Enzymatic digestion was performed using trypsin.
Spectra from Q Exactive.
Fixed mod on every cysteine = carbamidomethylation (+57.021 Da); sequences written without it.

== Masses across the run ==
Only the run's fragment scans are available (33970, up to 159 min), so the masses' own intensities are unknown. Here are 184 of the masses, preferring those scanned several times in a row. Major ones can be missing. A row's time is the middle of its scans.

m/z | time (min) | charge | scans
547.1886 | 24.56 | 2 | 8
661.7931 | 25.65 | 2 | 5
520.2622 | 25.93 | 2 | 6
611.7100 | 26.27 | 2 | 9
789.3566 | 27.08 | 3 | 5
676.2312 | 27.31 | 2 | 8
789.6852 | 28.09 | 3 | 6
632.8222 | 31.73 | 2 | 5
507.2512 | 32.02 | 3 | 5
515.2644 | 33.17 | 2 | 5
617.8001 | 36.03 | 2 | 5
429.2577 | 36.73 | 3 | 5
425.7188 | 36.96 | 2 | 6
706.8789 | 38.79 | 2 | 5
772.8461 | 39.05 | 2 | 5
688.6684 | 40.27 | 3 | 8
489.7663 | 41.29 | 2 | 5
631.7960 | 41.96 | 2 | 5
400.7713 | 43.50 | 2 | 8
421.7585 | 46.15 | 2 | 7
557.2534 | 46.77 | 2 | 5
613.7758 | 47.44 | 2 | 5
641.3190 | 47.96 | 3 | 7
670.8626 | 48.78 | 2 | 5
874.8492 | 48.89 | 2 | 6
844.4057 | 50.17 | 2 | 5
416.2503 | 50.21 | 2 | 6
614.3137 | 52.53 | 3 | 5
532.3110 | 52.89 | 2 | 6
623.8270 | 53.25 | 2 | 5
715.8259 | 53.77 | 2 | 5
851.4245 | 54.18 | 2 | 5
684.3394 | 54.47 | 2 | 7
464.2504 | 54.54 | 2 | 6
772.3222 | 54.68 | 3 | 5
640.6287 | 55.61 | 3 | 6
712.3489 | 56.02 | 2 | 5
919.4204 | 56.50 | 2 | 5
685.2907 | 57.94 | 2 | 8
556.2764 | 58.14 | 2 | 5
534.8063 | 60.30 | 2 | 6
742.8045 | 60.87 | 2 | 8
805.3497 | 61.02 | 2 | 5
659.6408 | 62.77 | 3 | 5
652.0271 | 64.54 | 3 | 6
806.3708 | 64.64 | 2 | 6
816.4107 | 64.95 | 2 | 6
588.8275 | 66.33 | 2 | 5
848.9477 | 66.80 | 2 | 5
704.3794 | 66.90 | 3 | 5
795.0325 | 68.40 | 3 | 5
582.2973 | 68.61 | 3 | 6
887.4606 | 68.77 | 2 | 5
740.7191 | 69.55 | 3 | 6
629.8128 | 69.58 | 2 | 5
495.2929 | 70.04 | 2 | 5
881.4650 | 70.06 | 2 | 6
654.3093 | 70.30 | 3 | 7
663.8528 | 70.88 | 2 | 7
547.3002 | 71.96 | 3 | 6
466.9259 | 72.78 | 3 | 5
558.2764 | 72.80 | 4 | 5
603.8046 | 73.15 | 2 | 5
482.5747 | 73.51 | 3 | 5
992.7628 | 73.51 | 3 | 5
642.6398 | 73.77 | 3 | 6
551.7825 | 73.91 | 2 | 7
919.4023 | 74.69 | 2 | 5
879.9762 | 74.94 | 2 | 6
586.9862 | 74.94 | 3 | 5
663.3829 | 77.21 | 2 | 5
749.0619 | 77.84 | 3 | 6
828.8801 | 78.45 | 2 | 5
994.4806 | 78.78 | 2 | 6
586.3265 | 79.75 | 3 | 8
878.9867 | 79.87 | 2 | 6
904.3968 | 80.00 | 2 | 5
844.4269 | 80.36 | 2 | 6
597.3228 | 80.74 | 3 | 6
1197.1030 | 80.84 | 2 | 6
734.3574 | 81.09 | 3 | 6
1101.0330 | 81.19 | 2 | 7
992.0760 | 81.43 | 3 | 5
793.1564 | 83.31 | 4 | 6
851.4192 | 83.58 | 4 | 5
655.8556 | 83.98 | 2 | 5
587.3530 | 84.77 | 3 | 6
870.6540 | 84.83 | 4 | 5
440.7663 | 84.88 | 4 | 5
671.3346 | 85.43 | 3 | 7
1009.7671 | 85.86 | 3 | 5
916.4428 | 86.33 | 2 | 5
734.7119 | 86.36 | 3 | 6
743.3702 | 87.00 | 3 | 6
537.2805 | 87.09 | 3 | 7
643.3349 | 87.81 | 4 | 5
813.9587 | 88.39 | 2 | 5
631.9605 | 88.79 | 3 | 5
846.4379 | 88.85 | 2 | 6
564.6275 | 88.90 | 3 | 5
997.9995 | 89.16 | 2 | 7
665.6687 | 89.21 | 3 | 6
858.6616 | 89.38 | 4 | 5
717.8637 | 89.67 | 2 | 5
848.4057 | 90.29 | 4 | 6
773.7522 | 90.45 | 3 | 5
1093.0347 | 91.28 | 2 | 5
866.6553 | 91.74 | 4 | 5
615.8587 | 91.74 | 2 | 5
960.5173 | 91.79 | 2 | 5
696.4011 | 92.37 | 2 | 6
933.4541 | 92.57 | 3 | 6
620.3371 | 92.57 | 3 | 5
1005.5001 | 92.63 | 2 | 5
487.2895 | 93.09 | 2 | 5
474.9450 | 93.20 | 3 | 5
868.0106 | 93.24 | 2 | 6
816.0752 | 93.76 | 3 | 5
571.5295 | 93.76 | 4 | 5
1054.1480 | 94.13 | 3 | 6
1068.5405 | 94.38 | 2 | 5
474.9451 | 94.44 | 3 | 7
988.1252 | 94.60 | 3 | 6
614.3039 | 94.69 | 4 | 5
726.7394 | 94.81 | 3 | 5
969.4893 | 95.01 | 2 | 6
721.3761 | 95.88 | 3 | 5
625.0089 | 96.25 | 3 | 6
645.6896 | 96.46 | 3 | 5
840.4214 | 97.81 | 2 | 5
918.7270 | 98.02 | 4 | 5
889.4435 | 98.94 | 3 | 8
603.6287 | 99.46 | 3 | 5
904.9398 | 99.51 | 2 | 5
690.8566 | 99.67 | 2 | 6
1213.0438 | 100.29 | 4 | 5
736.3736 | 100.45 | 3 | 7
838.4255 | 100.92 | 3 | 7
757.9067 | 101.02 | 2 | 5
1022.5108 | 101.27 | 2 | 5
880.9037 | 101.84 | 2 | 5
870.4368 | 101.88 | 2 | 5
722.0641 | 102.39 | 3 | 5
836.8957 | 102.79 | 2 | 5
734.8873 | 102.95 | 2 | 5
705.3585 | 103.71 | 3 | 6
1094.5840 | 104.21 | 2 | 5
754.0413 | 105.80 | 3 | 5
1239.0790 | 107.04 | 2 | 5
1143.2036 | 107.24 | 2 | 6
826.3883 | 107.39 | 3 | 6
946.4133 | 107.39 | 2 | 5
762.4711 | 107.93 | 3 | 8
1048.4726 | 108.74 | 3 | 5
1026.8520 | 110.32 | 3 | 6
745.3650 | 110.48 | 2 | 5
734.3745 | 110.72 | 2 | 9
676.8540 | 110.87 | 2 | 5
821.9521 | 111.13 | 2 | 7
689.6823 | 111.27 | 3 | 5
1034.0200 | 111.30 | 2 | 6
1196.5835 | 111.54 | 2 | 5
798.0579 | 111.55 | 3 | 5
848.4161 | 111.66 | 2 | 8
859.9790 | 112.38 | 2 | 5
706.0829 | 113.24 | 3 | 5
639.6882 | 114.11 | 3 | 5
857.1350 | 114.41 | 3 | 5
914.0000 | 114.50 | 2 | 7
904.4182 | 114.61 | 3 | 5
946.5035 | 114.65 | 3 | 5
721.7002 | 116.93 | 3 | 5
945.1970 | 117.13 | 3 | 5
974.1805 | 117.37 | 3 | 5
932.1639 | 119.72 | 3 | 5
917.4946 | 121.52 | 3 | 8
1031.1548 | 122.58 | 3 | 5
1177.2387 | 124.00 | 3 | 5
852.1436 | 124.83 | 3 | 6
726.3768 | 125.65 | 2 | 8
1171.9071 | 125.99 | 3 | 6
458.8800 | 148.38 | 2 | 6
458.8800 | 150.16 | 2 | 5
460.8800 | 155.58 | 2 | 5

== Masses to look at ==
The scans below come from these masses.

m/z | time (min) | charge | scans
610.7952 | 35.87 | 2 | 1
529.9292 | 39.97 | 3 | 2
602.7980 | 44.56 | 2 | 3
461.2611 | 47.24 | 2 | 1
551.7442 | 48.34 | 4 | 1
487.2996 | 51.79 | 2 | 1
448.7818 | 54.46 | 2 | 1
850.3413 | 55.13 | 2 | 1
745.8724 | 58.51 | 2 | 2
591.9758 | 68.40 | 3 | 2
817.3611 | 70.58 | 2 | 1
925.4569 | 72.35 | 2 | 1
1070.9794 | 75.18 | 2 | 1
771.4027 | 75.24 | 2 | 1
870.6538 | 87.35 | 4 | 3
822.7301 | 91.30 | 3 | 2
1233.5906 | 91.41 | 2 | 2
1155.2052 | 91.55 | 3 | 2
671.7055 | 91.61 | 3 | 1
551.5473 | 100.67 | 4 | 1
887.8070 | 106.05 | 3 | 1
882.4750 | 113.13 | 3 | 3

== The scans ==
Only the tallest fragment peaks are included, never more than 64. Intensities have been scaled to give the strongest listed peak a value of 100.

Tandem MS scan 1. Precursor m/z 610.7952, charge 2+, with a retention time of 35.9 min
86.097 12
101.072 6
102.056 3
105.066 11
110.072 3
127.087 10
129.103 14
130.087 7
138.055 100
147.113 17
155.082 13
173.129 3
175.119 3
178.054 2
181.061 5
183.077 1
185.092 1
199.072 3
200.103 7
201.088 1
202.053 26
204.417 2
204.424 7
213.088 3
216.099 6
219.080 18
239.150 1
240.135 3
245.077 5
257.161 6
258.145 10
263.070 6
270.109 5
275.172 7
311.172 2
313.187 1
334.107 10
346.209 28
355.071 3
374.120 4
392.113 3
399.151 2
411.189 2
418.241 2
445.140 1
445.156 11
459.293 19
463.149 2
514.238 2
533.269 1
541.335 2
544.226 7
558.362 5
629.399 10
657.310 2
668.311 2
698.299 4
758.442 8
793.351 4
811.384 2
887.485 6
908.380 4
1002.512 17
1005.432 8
First choice: AM[+15.9949]DEEAVIAQK [99%]
Fragment assignments: 147.113 y1 +K, 275.172 y2 +Q, 346.209 y3 +A, 459.293 y4 +I, 558.362 y5 +V, 629.399 y6 +A, 758.442 y7 +E, 887.485 y8 +E, 1002.512 y9 +D, 219.080 b2 +AM[+15.9949], 334.107 b3 +D, 463.149 b4 +E, 129.103 y1-H2O, 130.087 y1-NH3, 257.161 y2-H2O, 258.145 y2-NH3, 541.335 y5-NH3, 155.082 b2-CH4SO, 270.109 b3-CH4SO, 399.151 b4-CH4SO, 445.140 b4-H2O, 698.299 b7-CH4SO, 811.384 b8-CH4SO, 313.187 internal IAQ, 374.120 internal DEE, 392.113 internal M[+15.9949]DE, 445.156 internal DEEA, 86.097 Imm-L/I, 101.072 Imm-Q, 102.056 Imm-E

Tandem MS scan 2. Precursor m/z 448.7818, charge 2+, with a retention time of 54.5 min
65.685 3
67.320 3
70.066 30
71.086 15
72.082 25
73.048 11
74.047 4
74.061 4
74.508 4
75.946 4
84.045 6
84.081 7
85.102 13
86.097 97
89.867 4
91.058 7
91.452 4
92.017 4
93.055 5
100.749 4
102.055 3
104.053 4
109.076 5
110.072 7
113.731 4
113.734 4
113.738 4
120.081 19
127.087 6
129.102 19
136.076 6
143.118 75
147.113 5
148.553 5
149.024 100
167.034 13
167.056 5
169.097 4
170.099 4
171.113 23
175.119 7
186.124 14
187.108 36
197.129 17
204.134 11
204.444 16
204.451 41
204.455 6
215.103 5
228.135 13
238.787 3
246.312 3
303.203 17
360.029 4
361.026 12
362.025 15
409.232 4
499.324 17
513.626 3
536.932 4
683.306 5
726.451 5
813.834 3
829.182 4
First choice: GILNPVVGK [95%]
Fragment assignments: 147.113 y1 +K, 204.134 y2 +G, 303.203 y3 +V, 499.324 y5 +PV, 726.451 y7 +LN, 171.113 b2 +GI, 129.102 y1-H2O, 186.124 y2-H2O, 187.108 y2-NH3, 143.118 a2, 197.129 internal PV, 228.135 internal LN, 70.066 Imm-P, 72.082 Imm-V, 84.081 Imm-K-NH3, 86.097 Imm-L/I

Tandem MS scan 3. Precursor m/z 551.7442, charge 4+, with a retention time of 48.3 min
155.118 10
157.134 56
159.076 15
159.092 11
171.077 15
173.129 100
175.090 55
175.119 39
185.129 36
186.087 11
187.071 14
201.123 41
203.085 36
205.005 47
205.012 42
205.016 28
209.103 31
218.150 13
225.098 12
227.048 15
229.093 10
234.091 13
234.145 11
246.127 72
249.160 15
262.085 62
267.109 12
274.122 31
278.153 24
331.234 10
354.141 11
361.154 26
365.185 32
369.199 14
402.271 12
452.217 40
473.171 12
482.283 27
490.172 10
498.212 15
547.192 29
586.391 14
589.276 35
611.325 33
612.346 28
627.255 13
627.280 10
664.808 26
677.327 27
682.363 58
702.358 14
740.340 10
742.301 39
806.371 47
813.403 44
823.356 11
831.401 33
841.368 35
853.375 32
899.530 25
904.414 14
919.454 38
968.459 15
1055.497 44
First choice: TCNNGESICLSHEIHSSMK [99%]
Fragment assignments: 278.153 y2 +MK, 365.185 y3 +S, 452.217 y4 +S, 589.276 y5 +H, 702.358 y6 +I, 831.401 y7 +E, 968.459 y8 +H, 1055.497 y9 +S, 664.808 y11++ +CL, 262.085 b2 +TC, 490.172 b4 +NN, 547.192 b5 +G, 234.091 a2, 354.141 internal SHE, 361.154 internal SIC, 498.212 internal CLSH

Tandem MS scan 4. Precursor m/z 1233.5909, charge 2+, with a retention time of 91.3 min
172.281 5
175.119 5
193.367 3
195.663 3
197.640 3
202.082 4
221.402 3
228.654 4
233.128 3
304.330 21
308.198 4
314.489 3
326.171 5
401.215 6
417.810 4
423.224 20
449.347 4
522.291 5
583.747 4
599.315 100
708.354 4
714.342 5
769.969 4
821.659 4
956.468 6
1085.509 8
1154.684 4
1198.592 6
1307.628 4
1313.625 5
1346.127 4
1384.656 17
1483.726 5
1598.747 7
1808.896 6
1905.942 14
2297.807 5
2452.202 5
First choice: IDMNSPPLDVADIEELDPTPER [99%]
Fragment assignments: 175.119 y1 +R, 401.215 y3 +PE, 599.315 y5 +PT, 714.342 y6 +D, 956.468 y8 +EL, 1085.509 y9 +E, 1198.592 y10 +I, 1313.625 y11 +D, 1384.656 y12 +A, 1483.726 y13 +V, 1598.747 y14 +D, 1808.896 y16 +PL, 1905.942 y17 +P, 202.082 internal NS, 308.198 internal PPL, 326.171 internal PLD, 423.224 internal PPLD, 522.291 internal PPLDV

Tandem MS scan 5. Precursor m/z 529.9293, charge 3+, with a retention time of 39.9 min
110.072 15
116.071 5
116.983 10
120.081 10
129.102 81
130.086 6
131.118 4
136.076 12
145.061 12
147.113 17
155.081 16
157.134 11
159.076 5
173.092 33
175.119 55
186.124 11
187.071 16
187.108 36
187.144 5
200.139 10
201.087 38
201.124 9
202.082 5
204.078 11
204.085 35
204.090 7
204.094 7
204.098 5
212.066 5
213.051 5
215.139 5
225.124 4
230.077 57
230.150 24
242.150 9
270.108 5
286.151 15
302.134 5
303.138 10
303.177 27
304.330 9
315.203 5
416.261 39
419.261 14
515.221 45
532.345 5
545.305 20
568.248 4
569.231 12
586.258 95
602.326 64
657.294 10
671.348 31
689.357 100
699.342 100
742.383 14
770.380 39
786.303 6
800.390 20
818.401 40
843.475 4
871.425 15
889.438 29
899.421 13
First choice: REAEAAAAEEEKQR [90%]
Fragment assignments: 175.119 y1 +R, 303.177 y2 +Q, 689.357 y5 +EEK, 818.401 y6 +E, 889.438 y7 +A, 286.151 b2 +RE, 699.342 b7, 770.380 b8 +A, 899.421 b9 +E, 671.348 y5-H2O, 800.390 y6-H2O, 871.425 y7-H2O, 742.383 a8

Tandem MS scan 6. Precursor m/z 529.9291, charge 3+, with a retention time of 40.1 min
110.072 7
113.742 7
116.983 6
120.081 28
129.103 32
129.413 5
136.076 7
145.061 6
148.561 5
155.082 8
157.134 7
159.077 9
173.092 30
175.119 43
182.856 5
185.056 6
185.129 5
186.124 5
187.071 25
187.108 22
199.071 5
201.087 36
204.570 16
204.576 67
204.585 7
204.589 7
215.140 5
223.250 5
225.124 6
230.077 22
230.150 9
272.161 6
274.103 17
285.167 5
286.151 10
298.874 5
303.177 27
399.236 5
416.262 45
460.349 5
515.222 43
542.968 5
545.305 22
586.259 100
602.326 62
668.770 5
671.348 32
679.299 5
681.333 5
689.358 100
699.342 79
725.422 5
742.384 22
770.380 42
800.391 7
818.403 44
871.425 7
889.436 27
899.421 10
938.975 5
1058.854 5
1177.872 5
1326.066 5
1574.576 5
The same precursor as scan 5 and at about the same time. Recurring here: scan 5's b7, b8, b9, y1, y2, y5, y6 and y7.
First choice: REAEAAAAEEEKQR [90%]
Fragment assignments: 175.119 y1 +R, 303.177 y2 +Q, 689.358 y5 +EEK, 818.403 y6 +E, 889.436 y7 +A, 286.151 b2 +RE, 699.342 b7, 770.380 b8 +A, 899.421 b9 +E, 285.167 y2-H2O, 671.348 y5-H2O, 800.391 y6-H2O, 871.425 y7-H2O, 681.333 b7-H2O, 742.384 a8

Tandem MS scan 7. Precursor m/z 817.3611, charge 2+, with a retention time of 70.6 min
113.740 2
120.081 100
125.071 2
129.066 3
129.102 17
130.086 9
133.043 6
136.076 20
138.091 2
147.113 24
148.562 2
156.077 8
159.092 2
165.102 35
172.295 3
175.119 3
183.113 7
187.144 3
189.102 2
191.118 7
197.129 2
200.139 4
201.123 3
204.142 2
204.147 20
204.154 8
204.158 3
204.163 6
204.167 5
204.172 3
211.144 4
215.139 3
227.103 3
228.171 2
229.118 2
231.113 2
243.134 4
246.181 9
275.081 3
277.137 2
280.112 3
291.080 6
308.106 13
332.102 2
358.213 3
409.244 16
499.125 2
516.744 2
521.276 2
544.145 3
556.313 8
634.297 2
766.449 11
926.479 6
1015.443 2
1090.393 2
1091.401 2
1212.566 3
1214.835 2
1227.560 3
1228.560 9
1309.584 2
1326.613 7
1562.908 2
First choice: FCNGNDCPLFYVK [99%]
Fragment assignments: 147.113 y1 +K, 246.181 y2 +V, 409.244 y3 +Y, 556.313 y4 +F, 766.449 y6 +PL, 926.479 y7 +C, 1212.566 y10 +GND, 1326.613 y11 +N, 308.106 b2 +FC, 129.102 y1-H2O, 130.086 y1-NH3, 228.171 y2-H2O, 1309.584 y11-NH3, 280.112 a2, 211.144 internal PL, 275.081 internal CN, 332.102 internal CNG, 358.213 internal PLF, 521.276 internal PLFY, 120.081 Imm-F, 133.043 Imm-C(cam), 136.076 Imm-Y

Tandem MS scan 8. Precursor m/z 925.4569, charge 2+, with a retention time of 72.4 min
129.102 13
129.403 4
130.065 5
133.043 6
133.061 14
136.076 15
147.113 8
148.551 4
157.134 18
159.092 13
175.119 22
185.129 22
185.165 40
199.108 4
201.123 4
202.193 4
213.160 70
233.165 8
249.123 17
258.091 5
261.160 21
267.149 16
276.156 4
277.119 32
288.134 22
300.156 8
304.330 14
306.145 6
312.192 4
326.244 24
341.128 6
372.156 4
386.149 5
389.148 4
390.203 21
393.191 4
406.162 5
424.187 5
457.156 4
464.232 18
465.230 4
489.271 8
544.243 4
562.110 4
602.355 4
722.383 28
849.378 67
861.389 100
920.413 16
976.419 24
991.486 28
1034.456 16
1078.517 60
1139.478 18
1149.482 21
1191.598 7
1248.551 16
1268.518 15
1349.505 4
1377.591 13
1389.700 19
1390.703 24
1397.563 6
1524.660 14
First choice: LVLFEVDNAPCQSTEK [99%]
Fragment assignments: 147.113 y1 +K, 276.156 y2 +E, 464.232 y4 +ST, 849.378 y7 +PCQ, 920.413 y8 +A, 1034.456 y9 +N, 1149.482 y10 +D, 1248.551 y11 +V, 1377.591 y12 +E, 1524.660 y13 +F, 213.160 b2 +LV, 326.244 b3 +L, 602.355 b5 +FE, 129.102 y1-H2O, 185.165 a2, 386.149 internal PCQ, 390.203 internal LFE, 489.271 internal VLFE, 133.043 Imm-C(cam)

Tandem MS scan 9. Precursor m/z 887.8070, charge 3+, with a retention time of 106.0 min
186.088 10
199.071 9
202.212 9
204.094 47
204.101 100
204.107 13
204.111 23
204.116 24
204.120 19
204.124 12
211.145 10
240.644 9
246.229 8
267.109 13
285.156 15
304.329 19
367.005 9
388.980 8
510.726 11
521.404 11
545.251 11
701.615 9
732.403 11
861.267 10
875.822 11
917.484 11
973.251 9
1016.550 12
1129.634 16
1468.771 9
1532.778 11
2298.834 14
First choice: HEPVGIVGQVIPWNFPLVM[+15.9949]QAWK [60%] / something unlisted [40%]
Fragment assignments: 1532.778 y12, 267.109 b2 +HE, 732.403 b7, 917.484 b9 +GQ, 1016.550 b10 +V, 1129.634 b11 +I, 1468.771 y12-CH4SO

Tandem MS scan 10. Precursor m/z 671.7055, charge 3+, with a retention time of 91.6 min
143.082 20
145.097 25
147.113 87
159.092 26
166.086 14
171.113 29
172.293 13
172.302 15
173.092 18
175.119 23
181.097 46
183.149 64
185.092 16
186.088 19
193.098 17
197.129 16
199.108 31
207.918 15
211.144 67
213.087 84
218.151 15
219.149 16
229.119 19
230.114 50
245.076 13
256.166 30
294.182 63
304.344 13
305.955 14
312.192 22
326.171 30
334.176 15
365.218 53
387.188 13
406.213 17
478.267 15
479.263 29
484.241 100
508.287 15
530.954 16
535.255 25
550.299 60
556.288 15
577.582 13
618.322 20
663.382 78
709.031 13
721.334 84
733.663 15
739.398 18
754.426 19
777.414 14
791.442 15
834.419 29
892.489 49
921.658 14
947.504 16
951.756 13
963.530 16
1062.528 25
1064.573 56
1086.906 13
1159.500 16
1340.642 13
First choice: AALPTIGDPITATQLANFAK [99%]
Fragment assignments: 147.113 y1 +K, 218.151 y2 +A, 365.218 y3 +F, 479.263 y4 +N, 550.299 y5 +A, 663.382 y6 +L, 791.442 y7 +Q, 892.489 y8 +T, 963.530 y9 +A, 1064.573 y10 +T, 143.082 b2 +AA, 256.166 b3 +L, 739.398 b8, 294.182 internal LPT-H2O, 312.192 internal LPT, 326.171 internal DPI, 387.188 internal TIGD, 484.241 internal PTIGD

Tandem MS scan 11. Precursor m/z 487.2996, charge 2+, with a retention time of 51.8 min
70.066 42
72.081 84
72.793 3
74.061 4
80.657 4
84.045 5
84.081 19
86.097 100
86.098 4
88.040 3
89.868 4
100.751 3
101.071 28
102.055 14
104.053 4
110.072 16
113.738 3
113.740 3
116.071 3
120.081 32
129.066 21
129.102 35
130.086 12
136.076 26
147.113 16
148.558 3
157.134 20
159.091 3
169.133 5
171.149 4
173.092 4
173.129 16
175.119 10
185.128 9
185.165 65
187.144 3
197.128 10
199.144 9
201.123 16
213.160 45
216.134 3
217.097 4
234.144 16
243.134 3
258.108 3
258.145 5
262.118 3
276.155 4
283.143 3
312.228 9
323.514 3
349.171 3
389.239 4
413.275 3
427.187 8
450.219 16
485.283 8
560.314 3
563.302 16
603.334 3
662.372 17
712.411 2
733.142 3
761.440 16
First choice: VLVVITDSK [99%]
Fragment assignments: 147.113 y1 +K, 234.144 y2 +S, 349.171 y3 +D, 450.219 y4 +T, 563.302 y5 +I, 662.372 y6 +V, 761.440 y7 +V, 213.160 b2 +VL, 312.228 b3 +V, 129.102 y1-H2O, 130.086 y1-NH3, 216.134 y2-H2O, 217.097 y4-NH3++, 185.165 a2, 171.149 internal VV-CO, 199.144 internal VV, 413.275 internal VVIT, 72.081 Imm-V, 74.061 Imm-T, 84.081 Imm-K-NH3, 86.097 Imm-L/I, 88.040 Imm-D

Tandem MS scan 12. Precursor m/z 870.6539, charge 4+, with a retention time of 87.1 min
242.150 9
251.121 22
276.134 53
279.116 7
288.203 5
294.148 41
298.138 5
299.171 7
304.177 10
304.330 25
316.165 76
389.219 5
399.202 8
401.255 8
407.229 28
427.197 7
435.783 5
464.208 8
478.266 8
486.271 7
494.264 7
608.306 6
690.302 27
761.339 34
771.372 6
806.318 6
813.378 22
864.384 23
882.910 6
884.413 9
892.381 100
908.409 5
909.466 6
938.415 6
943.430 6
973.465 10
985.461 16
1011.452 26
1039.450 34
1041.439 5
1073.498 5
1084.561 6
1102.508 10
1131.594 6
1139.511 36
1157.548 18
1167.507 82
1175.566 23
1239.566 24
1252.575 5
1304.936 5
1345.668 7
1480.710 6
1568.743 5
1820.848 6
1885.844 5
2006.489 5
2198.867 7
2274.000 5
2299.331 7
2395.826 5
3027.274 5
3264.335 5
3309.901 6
First choice: FRCPEAMFQPAFLGMESAGIHETTYNSIM[+15.9949]K [99%]
Fragment assignments: 294.148 y2 +M[+15.9949]K, 407.229 y3 +I, 494.264 y4 +S, 608.306 y5 +N, 771.372 y6 +Y, 973.465 y8 +TT, 1102.508 y9 +E, 1239.566 y10 +H, 1480.710 y13 +AGI, 304.177 b2 +FR, 464.208 b3 +C, 690.302 b5 +PE, 761.339 b6 +A, 892.381 b7 +M, 1039.450 b8 +F, 1167.507 b9 +Q, 389.219 y3-H2O, 909.466 y8-CH4SO, 1175.566 y10-CH4SO, 1345.668 y12-CH4SO, 1820.848 y17-CH4SO, 864.384 a7, 1011.452 a8, 1139.511 a9, 242.150 internal AGI, 251.121 internal MF-CO, 276.134 internal FQ, 279.116 internal MF, 298.138 internal PEA, 316.165 internal PAF, 486.271 internal PAFLG

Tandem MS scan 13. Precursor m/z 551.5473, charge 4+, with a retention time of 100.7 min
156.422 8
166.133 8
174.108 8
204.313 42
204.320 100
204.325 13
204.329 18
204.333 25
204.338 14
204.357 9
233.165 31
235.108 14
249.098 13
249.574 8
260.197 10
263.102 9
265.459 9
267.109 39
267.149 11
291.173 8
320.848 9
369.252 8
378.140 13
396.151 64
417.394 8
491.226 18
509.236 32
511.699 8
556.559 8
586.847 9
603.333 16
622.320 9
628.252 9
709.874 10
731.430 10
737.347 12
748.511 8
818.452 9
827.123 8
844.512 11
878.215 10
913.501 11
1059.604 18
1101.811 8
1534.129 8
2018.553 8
First choice: EHEIIDFFLGSALKDEVLK [99%]
Fragment assignments: 260.197 y2 +LK, 603.333 y5 +DEV, 731.430 y6 +K, 844.512 y7 +L, 1059.604 y10 +GSA, 586.847 y11++ +L, 267.109 b2 +EH, 396.151 b3 +E, 509.236 b4 +I, 622.320 b5 +I, 737.347 b6 +D, 249.098 b2-H2O, 378.140 b3-H2O, 491.226 b4-H2O

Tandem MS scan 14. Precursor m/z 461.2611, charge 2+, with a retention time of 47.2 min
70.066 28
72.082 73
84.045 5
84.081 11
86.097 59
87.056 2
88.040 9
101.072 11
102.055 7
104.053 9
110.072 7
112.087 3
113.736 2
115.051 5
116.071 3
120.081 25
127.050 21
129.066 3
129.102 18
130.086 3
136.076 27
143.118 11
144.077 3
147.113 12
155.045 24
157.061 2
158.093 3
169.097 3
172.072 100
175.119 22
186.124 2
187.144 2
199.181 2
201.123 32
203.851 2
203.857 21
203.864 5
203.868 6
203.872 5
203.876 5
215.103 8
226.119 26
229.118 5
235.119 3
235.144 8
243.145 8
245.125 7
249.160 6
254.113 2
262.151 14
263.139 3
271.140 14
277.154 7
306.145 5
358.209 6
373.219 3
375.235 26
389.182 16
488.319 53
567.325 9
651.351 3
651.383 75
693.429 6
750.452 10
First choice: GNVYIISR [99%]
Fragment assignments: 175.119 y1 +R, 262.151 y2 +S, 375.235 y3 +I, 488.319 y4 +I, 651.383 y5 +Y, 750.452 y6 +V, 172.072 b2 +GN, 271.140 b3 +V, 158.093 y1-NH3, 245.125 y2-NH3, 358.209 y3-NH3, 155.045 b2-NH3, 254.113 b3-NH3, 144.077 a2, 243.145 a3, 201.123 internal IS, 235.144 internal VY-CO, 249.160 internal YI-CO, 263.139 internal VY, 277.154 internal YI, 72.082 Imm-V, 86.097 Imm-L/I, 87.056 Imm-N, 112.087 Imm-R-NH3, 136.076 Imm-Y

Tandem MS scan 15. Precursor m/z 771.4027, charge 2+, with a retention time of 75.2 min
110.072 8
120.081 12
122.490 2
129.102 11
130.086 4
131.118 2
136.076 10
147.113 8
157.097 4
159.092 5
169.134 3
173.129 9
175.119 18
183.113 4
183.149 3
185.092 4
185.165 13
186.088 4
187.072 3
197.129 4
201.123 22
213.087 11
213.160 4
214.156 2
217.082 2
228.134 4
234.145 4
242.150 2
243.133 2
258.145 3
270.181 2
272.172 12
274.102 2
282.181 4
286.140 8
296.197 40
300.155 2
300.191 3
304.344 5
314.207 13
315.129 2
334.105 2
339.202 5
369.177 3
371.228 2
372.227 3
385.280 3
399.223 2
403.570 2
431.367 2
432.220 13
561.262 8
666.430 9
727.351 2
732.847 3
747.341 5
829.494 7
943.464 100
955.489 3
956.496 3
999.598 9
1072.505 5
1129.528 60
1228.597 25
First choice: LSIVGEPVWEGAER [99%]
Fragment assignments: 175.119 y1 +R, 432.220 y4 +GAE, 561.262 y5 +E, 747.341 y6 +W, 943.464 y8 +PV, 1072.505 y9 +E, 1129.528 y10 +G, 1228.597 y11 +V, 201.123 b2 +LS, 314.207 b3 +I, 183.113 b2-H2O, 296.197 b3-H2O, 173.129 a2, 129.102 internal VG-CO, 157.097 internal VG, 169.134 internal PV-CO, 185.165 internal IV-CO, 187.072 internal GE, 197.129 internal PV, 213.160 internal IV, 270.181 internal IVG, 282.181 internal SIV-H2O, 286.140 internal VGE, 300.191 internal SIV, 399.223 internal IVGE, 159.092 Imm-W

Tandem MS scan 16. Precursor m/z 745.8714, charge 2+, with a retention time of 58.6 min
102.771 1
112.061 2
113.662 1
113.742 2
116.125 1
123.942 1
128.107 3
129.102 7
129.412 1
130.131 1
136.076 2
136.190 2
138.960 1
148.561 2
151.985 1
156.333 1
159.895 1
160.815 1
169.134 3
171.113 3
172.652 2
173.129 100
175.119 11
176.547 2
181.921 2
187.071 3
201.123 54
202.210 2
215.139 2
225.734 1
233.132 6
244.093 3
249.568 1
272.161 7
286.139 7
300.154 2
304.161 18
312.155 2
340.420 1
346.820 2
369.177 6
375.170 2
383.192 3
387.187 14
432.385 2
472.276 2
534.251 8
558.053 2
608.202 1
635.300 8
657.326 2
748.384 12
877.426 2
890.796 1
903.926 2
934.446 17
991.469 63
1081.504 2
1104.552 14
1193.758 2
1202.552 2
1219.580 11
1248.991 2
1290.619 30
First choice: TVADLGGELTTEER [99%]
Fragment assignments: 175.119 y1 +R, 304.161 y2 +E, 534.251 y4 +TE, 635.300 y5 +T, 748.384 y6 +L, 877.426 y7 +E, 934.446 y8 +G, 991.469 y9 +G, 1104.552 y10 +L, 1219.580 y11 +D, 1290.619 y12 +A, 201.123 b2 +TV, 272.161 b3 +A, 387.187 b4 +D, 1202.552 y11-NH3, 369.177 b4-H2O, 173.129 a2, 171.113 internal VA, 187.071 internal AD, 215.139 internal LT, 244.093 internal GGE, 286.139 internal VAD, 300.154 internal ADL

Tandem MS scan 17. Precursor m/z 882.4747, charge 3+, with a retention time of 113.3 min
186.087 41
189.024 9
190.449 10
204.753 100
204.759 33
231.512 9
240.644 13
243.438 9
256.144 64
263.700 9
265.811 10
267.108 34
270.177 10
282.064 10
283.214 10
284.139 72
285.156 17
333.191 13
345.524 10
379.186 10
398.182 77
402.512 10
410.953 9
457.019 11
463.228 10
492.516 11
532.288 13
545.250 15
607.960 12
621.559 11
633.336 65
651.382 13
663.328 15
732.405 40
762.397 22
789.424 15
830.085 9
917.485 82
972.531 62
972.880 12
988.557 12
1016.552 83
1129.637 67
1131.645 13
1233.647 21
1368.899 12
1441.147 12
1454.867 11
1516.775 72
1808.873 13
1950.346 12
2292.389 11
First choice: HEPVGIVGQVIPWNFPLVMQAWK [99%]
Fragment assignments: 333.191 y2 +WK, 532.288 y4 +QA, 663.328 y5 +M, 762.397 y6 +V, 972.531 y8 +PL, 1233.647 y10 +NF, 1516.775 y12 +PW, 267.108 b2 +HE, 463.228 b4 +PV, 633.336 b6 +GI, 732.405 b7 +V, 789.424 b8 +G, 917.485 b9 +Q, 1016.552 b10 +V, 1129.637 b11 +I, 988.557 a10, 186.087 internal GQ, 256.144 internal PW-CO, 284.139 internal PW, 285.156 internal VGQ, 398.182 internal PWN, 545.250 internal PWNF

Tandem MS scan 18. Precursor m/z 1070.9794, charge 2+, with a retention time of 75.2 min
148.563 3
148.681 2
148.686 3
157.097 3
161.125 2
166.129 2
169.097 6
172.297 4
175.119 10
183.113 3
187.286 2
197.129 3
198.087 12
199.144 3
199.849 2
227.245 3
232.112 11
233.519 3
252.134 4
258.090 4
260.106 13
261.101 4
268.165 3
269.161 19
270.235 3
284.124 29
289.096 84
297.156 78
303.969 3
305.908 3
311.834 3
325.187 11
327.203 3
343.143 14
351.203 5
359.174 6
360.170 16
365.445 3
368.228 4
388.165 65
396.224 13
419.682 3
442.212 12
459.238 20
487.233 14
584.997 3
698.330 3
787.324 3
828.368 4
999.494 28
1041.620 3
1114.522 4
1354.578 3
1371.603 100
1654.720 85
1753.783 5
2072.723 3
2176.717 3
First choice: GACVVPADPCDTSICSYLR [90%]
Fragment assignments: 175.119 y1 +R, 698.330 y5, 999.494 y8 +TSI, 1114.522 y9 +D, 1371.603 y11 +PC, 1654.720 y14 +PAD, 1753.783 y15 +V, 289.096 b3 +GAC, 388.165 b4 +V, 487.233 b5 +V, 1354.578 y11-NH3, 261.101 a3, 360.170 a4, 459.238 a5, 169.097 internal PA, 197.129 internal VP, 199.144 internal VV, 232.112 internal CV-CO, 258.090 internal PC, 260.106 internal CV, 268.165 internal VPA, 284.124 internal PAD, 359.174 internal CVV

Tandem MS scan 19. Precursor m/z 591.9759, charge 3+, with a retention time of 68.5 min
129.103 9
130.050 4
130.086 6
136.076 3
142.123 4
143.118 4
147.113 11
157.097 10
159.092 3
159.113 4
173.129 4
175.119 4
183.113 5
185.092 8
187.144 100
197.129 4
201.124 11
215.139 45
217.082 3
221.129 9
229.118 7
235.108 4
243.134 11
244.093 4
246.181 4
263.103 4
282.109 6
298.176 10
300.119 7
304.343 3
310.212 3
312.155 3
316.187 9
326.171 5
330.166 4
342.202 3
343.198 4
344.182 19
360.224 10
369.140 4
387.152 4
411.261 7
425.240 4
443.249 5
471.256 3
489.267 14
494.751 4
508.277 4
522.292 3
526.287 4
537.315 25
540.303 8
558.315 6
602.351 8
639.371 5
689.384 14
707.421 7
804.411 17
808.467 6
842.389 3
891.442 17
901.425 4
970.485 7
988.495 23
First choice: TITLEVEPSDSIENVK [99%]
Fragment assignments: 147.113 y1 +K, 246.181 y2 +V, 360.224 y3 +N, 489.267 y4 +E, 602.351 y5 +I, 689.384 y6 +S, 804.411 y7 +D, 891.442 y8 +S, 988.495 y9 +P, 494.751 y9++, 215.139 b2 +TI, 316.187 b3 +T, 558.315 b5 +LE, 129.103 y1-H2O, 130.086 y1-NH3, 343.198 y3-NH3, 471.256 y4-H2O, 970.485 y9-H2O, 197.129 b2-H2O, 298.176 b3-H2O, 411.261 b4-H2O, 540.303 b5-H2O, 639.371 b6-H2O, 187.144 a2, 157.097 internal PS-CO, 173.129 internal SI-CO, 183.113 internal SI-H2O, 185.092 internal PS, 201.124 internal SI, 229.118 internal EV, 243.134 internal LE, 244.093 internal EN, 282.109 internal PSD-H2O, 300.119 internal PSD, 312.155 internal SIE-H2O, 326.171 internal VEP, 330.166 internal SIE, 342.202 internal LEV, 344.182 internal TLE, 387.152 internal PSDS, 443.249 internal TLEV

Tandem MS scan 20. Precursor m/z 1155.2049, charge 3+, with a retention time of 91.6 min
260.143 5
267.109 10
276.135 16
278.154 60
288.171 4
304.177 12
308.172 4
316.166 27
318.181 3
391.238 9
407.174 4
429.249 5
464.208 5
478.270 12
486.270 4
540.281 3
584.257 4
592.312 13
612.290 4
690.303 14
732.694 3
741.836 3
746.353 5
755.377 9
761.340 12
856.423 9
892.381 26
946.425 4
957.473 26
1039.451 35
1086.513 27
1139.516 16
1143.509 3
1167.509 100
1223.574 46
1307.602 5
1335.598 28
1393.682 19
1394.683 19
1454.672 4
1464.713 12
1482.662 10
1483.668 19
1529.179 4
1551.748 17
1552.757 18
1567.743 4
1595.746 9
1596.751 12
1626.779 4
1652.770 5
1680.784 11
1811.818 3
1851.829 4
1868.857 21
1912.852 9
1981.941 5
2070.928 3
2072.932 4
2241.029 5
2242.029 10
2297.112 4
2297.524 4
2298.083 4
Against scan 12, the neutral mass is about 15.99 Da lighter. Shared peaks include that scan's b2, b3, b5, b6, b7, b8 and b9. Shifted by that mass: that scan's y2 to 278.154, y3 to 391.238, y4 to 478.270, y5 to 592.312, y6 to 755.377.
First choice: FRCPEAMFQPAFLGMESAGIHETTYNSIMK [99%]
Fragment assignments: 278.154 y2 +MK, 391.238 y3 +I, 478.270 y4 +S, 592.312 y5 +N, 755.377 y6 +Y, 856.423 y7 +T, 957.473 y8 +T, 1086.513 y9 +E, 1223.574 y10 +H, 612.290 y10++, 1393.682 y12 +GI, 1464.713 y13 +A, 1551.748 y14 +S, 1680.784 y15 +E, 1811.818 y16 +M, 1868.857 y17 +G, 1981.941 y18 +L, 2297.112 y21 +PAF, 304.177 b2 +FR, 464.208 b3 +C, 690.303 b5 +PE, 761.340 b6 +A, 892.381 b7 +M, 1039.451 b8 +F, 1167.509 b9 +Q, 584.257 b9++, 1335.598 b11 +PA, 1482.662 b12 +F, 741.836 b12++, 1595.746 b13 +L, 1652.770 b14 +G, 1912.852 b16 +ME, 2070.928 b18 +SA, 2241.029 b20 +GI, 260.143 y2-H2O, 1851.829 y17-NH3, 1139.516 a9, 1307.602 a11, 1454.672 a12, 267.109 internal HE, 276.135 internal FQ, 308.172 internal GIH, 316.166 internal PAF, 318.181 internal FLG, 407.174 internal MFQ, 429.249 internal PAFL, 486.270 internal PAFLG, 1394.683 y12 13C, 1552.757 y14 13C, 1596.751 b13 13C, 2242.029 b20 13C

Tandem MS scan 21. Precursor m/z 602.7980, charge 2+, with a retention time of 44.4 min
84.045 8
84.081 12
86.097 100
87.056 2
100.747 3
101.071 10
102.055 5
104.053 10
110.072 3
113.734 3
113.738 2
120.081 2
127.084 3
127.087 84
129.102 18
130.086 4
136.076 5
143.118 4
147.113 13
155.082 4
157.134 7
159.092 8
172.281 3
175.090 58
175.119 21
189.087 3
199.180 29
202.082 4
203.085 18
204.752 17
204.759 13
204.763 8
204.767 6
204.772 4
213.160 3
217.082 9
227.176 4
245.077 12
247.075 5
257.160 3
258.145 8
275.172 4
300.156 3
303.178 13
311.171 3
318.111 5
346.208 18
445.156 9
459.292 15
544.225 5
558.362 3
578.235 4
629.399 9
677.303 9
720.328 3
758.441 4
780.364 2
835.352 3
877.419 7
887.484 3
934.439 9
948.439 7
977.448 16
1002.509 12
Relative to scan 1, this peptide measures about 15.99 Da lighter. Recurring here: scan 1's y2, y3, y4, y5, y6, y7, y8 and y9. Shifted by that mass: scan 1's b2 to 203.085, b3 to 318.111.
First choice: AMDEEAVIAQK [99%]
Fragment assignments: 147.113 y1 +K, 275.172 y2 +Q, 346.208 y3 +A, 459.292 y4 +I, 558.362 y5 +V, 629.399 y6 +A, 758.441 y7 +E, 887.484 y8 +E, 1002.509 y9 +D, 203.085 b2 +AM, 318.111 b3 +D, 129.102 y1-H2O, 130.086 y1-NH3, 257.160 y2-H2O, 258.145 y2-NH3, 175.090 a2, 213.160 internal VI, 217.082 internal DE-CO, 245.077 internal DE, 247.075 internal MD, 300.156 internal EAV, 445.156 internal DEEA, 84.045 Imm-E-H2O, 84.081 Imm-K-NH3, 86.097 Imm-L/I, 101.071 Imm-Q, 102.055 Imm-E, 104.053 Imm-M

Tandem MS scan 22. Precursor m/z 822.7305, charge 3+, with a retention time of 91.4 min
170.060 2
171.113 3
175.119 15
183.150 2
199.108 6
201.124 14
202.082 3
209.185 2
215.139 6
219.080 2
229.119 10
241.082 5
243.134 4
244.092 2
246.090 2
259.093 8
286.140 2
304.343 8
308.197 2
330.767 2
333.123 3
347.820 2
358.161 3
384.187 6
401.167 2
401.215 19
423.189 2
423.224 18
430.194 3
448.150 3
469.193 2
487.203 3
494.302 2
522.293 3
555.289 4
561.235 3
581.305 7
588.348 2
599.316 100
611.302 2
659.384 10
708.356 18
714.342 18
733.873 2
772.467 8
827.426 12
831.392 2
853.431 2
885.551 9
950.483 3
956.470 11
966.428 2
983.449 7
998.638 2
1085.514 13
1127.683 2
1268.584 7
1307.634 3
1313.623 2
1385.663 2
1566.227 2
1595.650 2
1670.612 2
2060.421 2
Same neutral mass as scan 4, at another charge and at about the same time. Shared peaks include scan 4's y1, y3, y5, y6, y8, y9 and y11.
First choice: IDMNSPPLDVADIEELDPTPER [99%]
Fragment assignments: 175.119 y1 +R, 401.215 y3 +PE, 599.316 y5 +PT, 714.342 y6 +D, 827.426 y7 +L, 956.470 y8 +E, 1085.514 y9 +E, 1313.623 y11 +DI, 229.119 b2 +ID, 561.235 b5 +MNS, 983.449 b9, 1268.584 b12 +VAD, 384.187 y3-NH3, 581.305 y5-H2O, 966.428 b9-NH3, 201.124 a2, 171.113 internal VA, 199.108 internal PT, 202.082 internal NS, 215.139 internal IE-CO, 241.082 internal EE-H2O, 243.134 internal IE, 246.090 internal MN, 259.093 internal EE, 286.140 internal DVA, 308.197 internal PPL, 333.123 internal MNS, 358.161 internal DIE, 401.167 internal DVAD, 423.224 internal PPLD, 448.150 internal DMNS, 487.203 internal DIEE, 522.293 internal PPLDV, 611.302 internal PLDVAD

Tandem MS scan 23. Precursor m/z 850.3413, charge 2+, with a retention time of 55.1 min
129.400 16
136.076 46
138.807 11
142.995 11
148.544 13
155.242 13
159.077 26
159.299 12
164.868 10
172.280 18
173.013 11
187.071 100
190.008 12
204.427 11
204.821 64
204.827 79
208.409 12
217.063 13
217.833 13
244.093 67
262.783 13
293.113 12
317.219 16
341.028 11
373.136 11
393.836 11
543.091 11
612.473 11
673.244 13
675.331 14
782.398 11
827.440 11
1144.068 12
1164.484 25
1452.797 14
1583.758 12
First choice: DAGEYECEAENDLGK [90%]
Fragment assignments: 317.219 y3 +LGK, 675.331 y6 +END, 1164.484 y10, 187.071 b2 +DA, 244.093 b3 +G, 373.136 b4 +E, 159.077 a2, 136.076 Imm-Y

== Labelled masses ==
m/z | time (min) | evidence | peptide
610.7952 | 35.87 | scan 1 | AM[+15.9949]DEEAVIAQK
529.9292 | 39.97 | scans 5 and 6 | REAEAAAAEEEKQR
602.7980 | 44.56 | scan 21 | AMDEEAVIAQK
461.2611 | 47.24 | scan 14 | GNVYIISR
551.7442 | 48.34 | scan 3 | TCNNGESICLSHEIHSSMK
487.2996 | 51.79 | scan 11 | VLVVITDSK
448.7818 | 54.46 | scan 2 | GILNPVVGK
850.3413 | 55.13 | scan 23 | DAGEYECEAENDLGK
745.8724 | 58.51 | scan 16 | TVADLGGELTTEER
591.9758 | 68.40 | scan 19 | TITLEVEPSDSIENVK
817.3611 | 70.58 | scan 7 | FCNGNDCPLFYVK
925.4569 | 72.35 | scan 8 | LVLFEVDNAPCQSTEK
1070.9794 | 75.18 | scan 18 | GACVVPADPCDTSICSYLR
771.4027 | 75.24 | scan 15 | LSIVGEPVWEGAER
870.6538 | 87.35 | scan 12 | FRCPEAMFQPAFLGMESAGIHETTYNSIM[+15.9949]K
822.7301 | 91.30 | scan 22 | IDMNSPPLDVADIEELDPTPER
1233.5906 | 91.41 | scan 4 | IDMNSPPLDVADIEELDPTPER
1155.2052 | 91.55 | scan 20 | FRCPEAMFQPAFLGMESAGIHETTYNSIMK
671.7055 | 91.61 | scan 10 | AALPTIGDPITATQLANFAK
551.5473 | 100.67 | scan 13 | EHEIIDFFLGSALKDEVLK
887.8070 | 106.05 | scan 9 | HEPVGIVGQVIPWNFPLVM[+15.9949]QAWK (uncertain)
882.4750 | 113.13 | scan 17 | HEPVGIVGQVIPWNFPLVMQAWK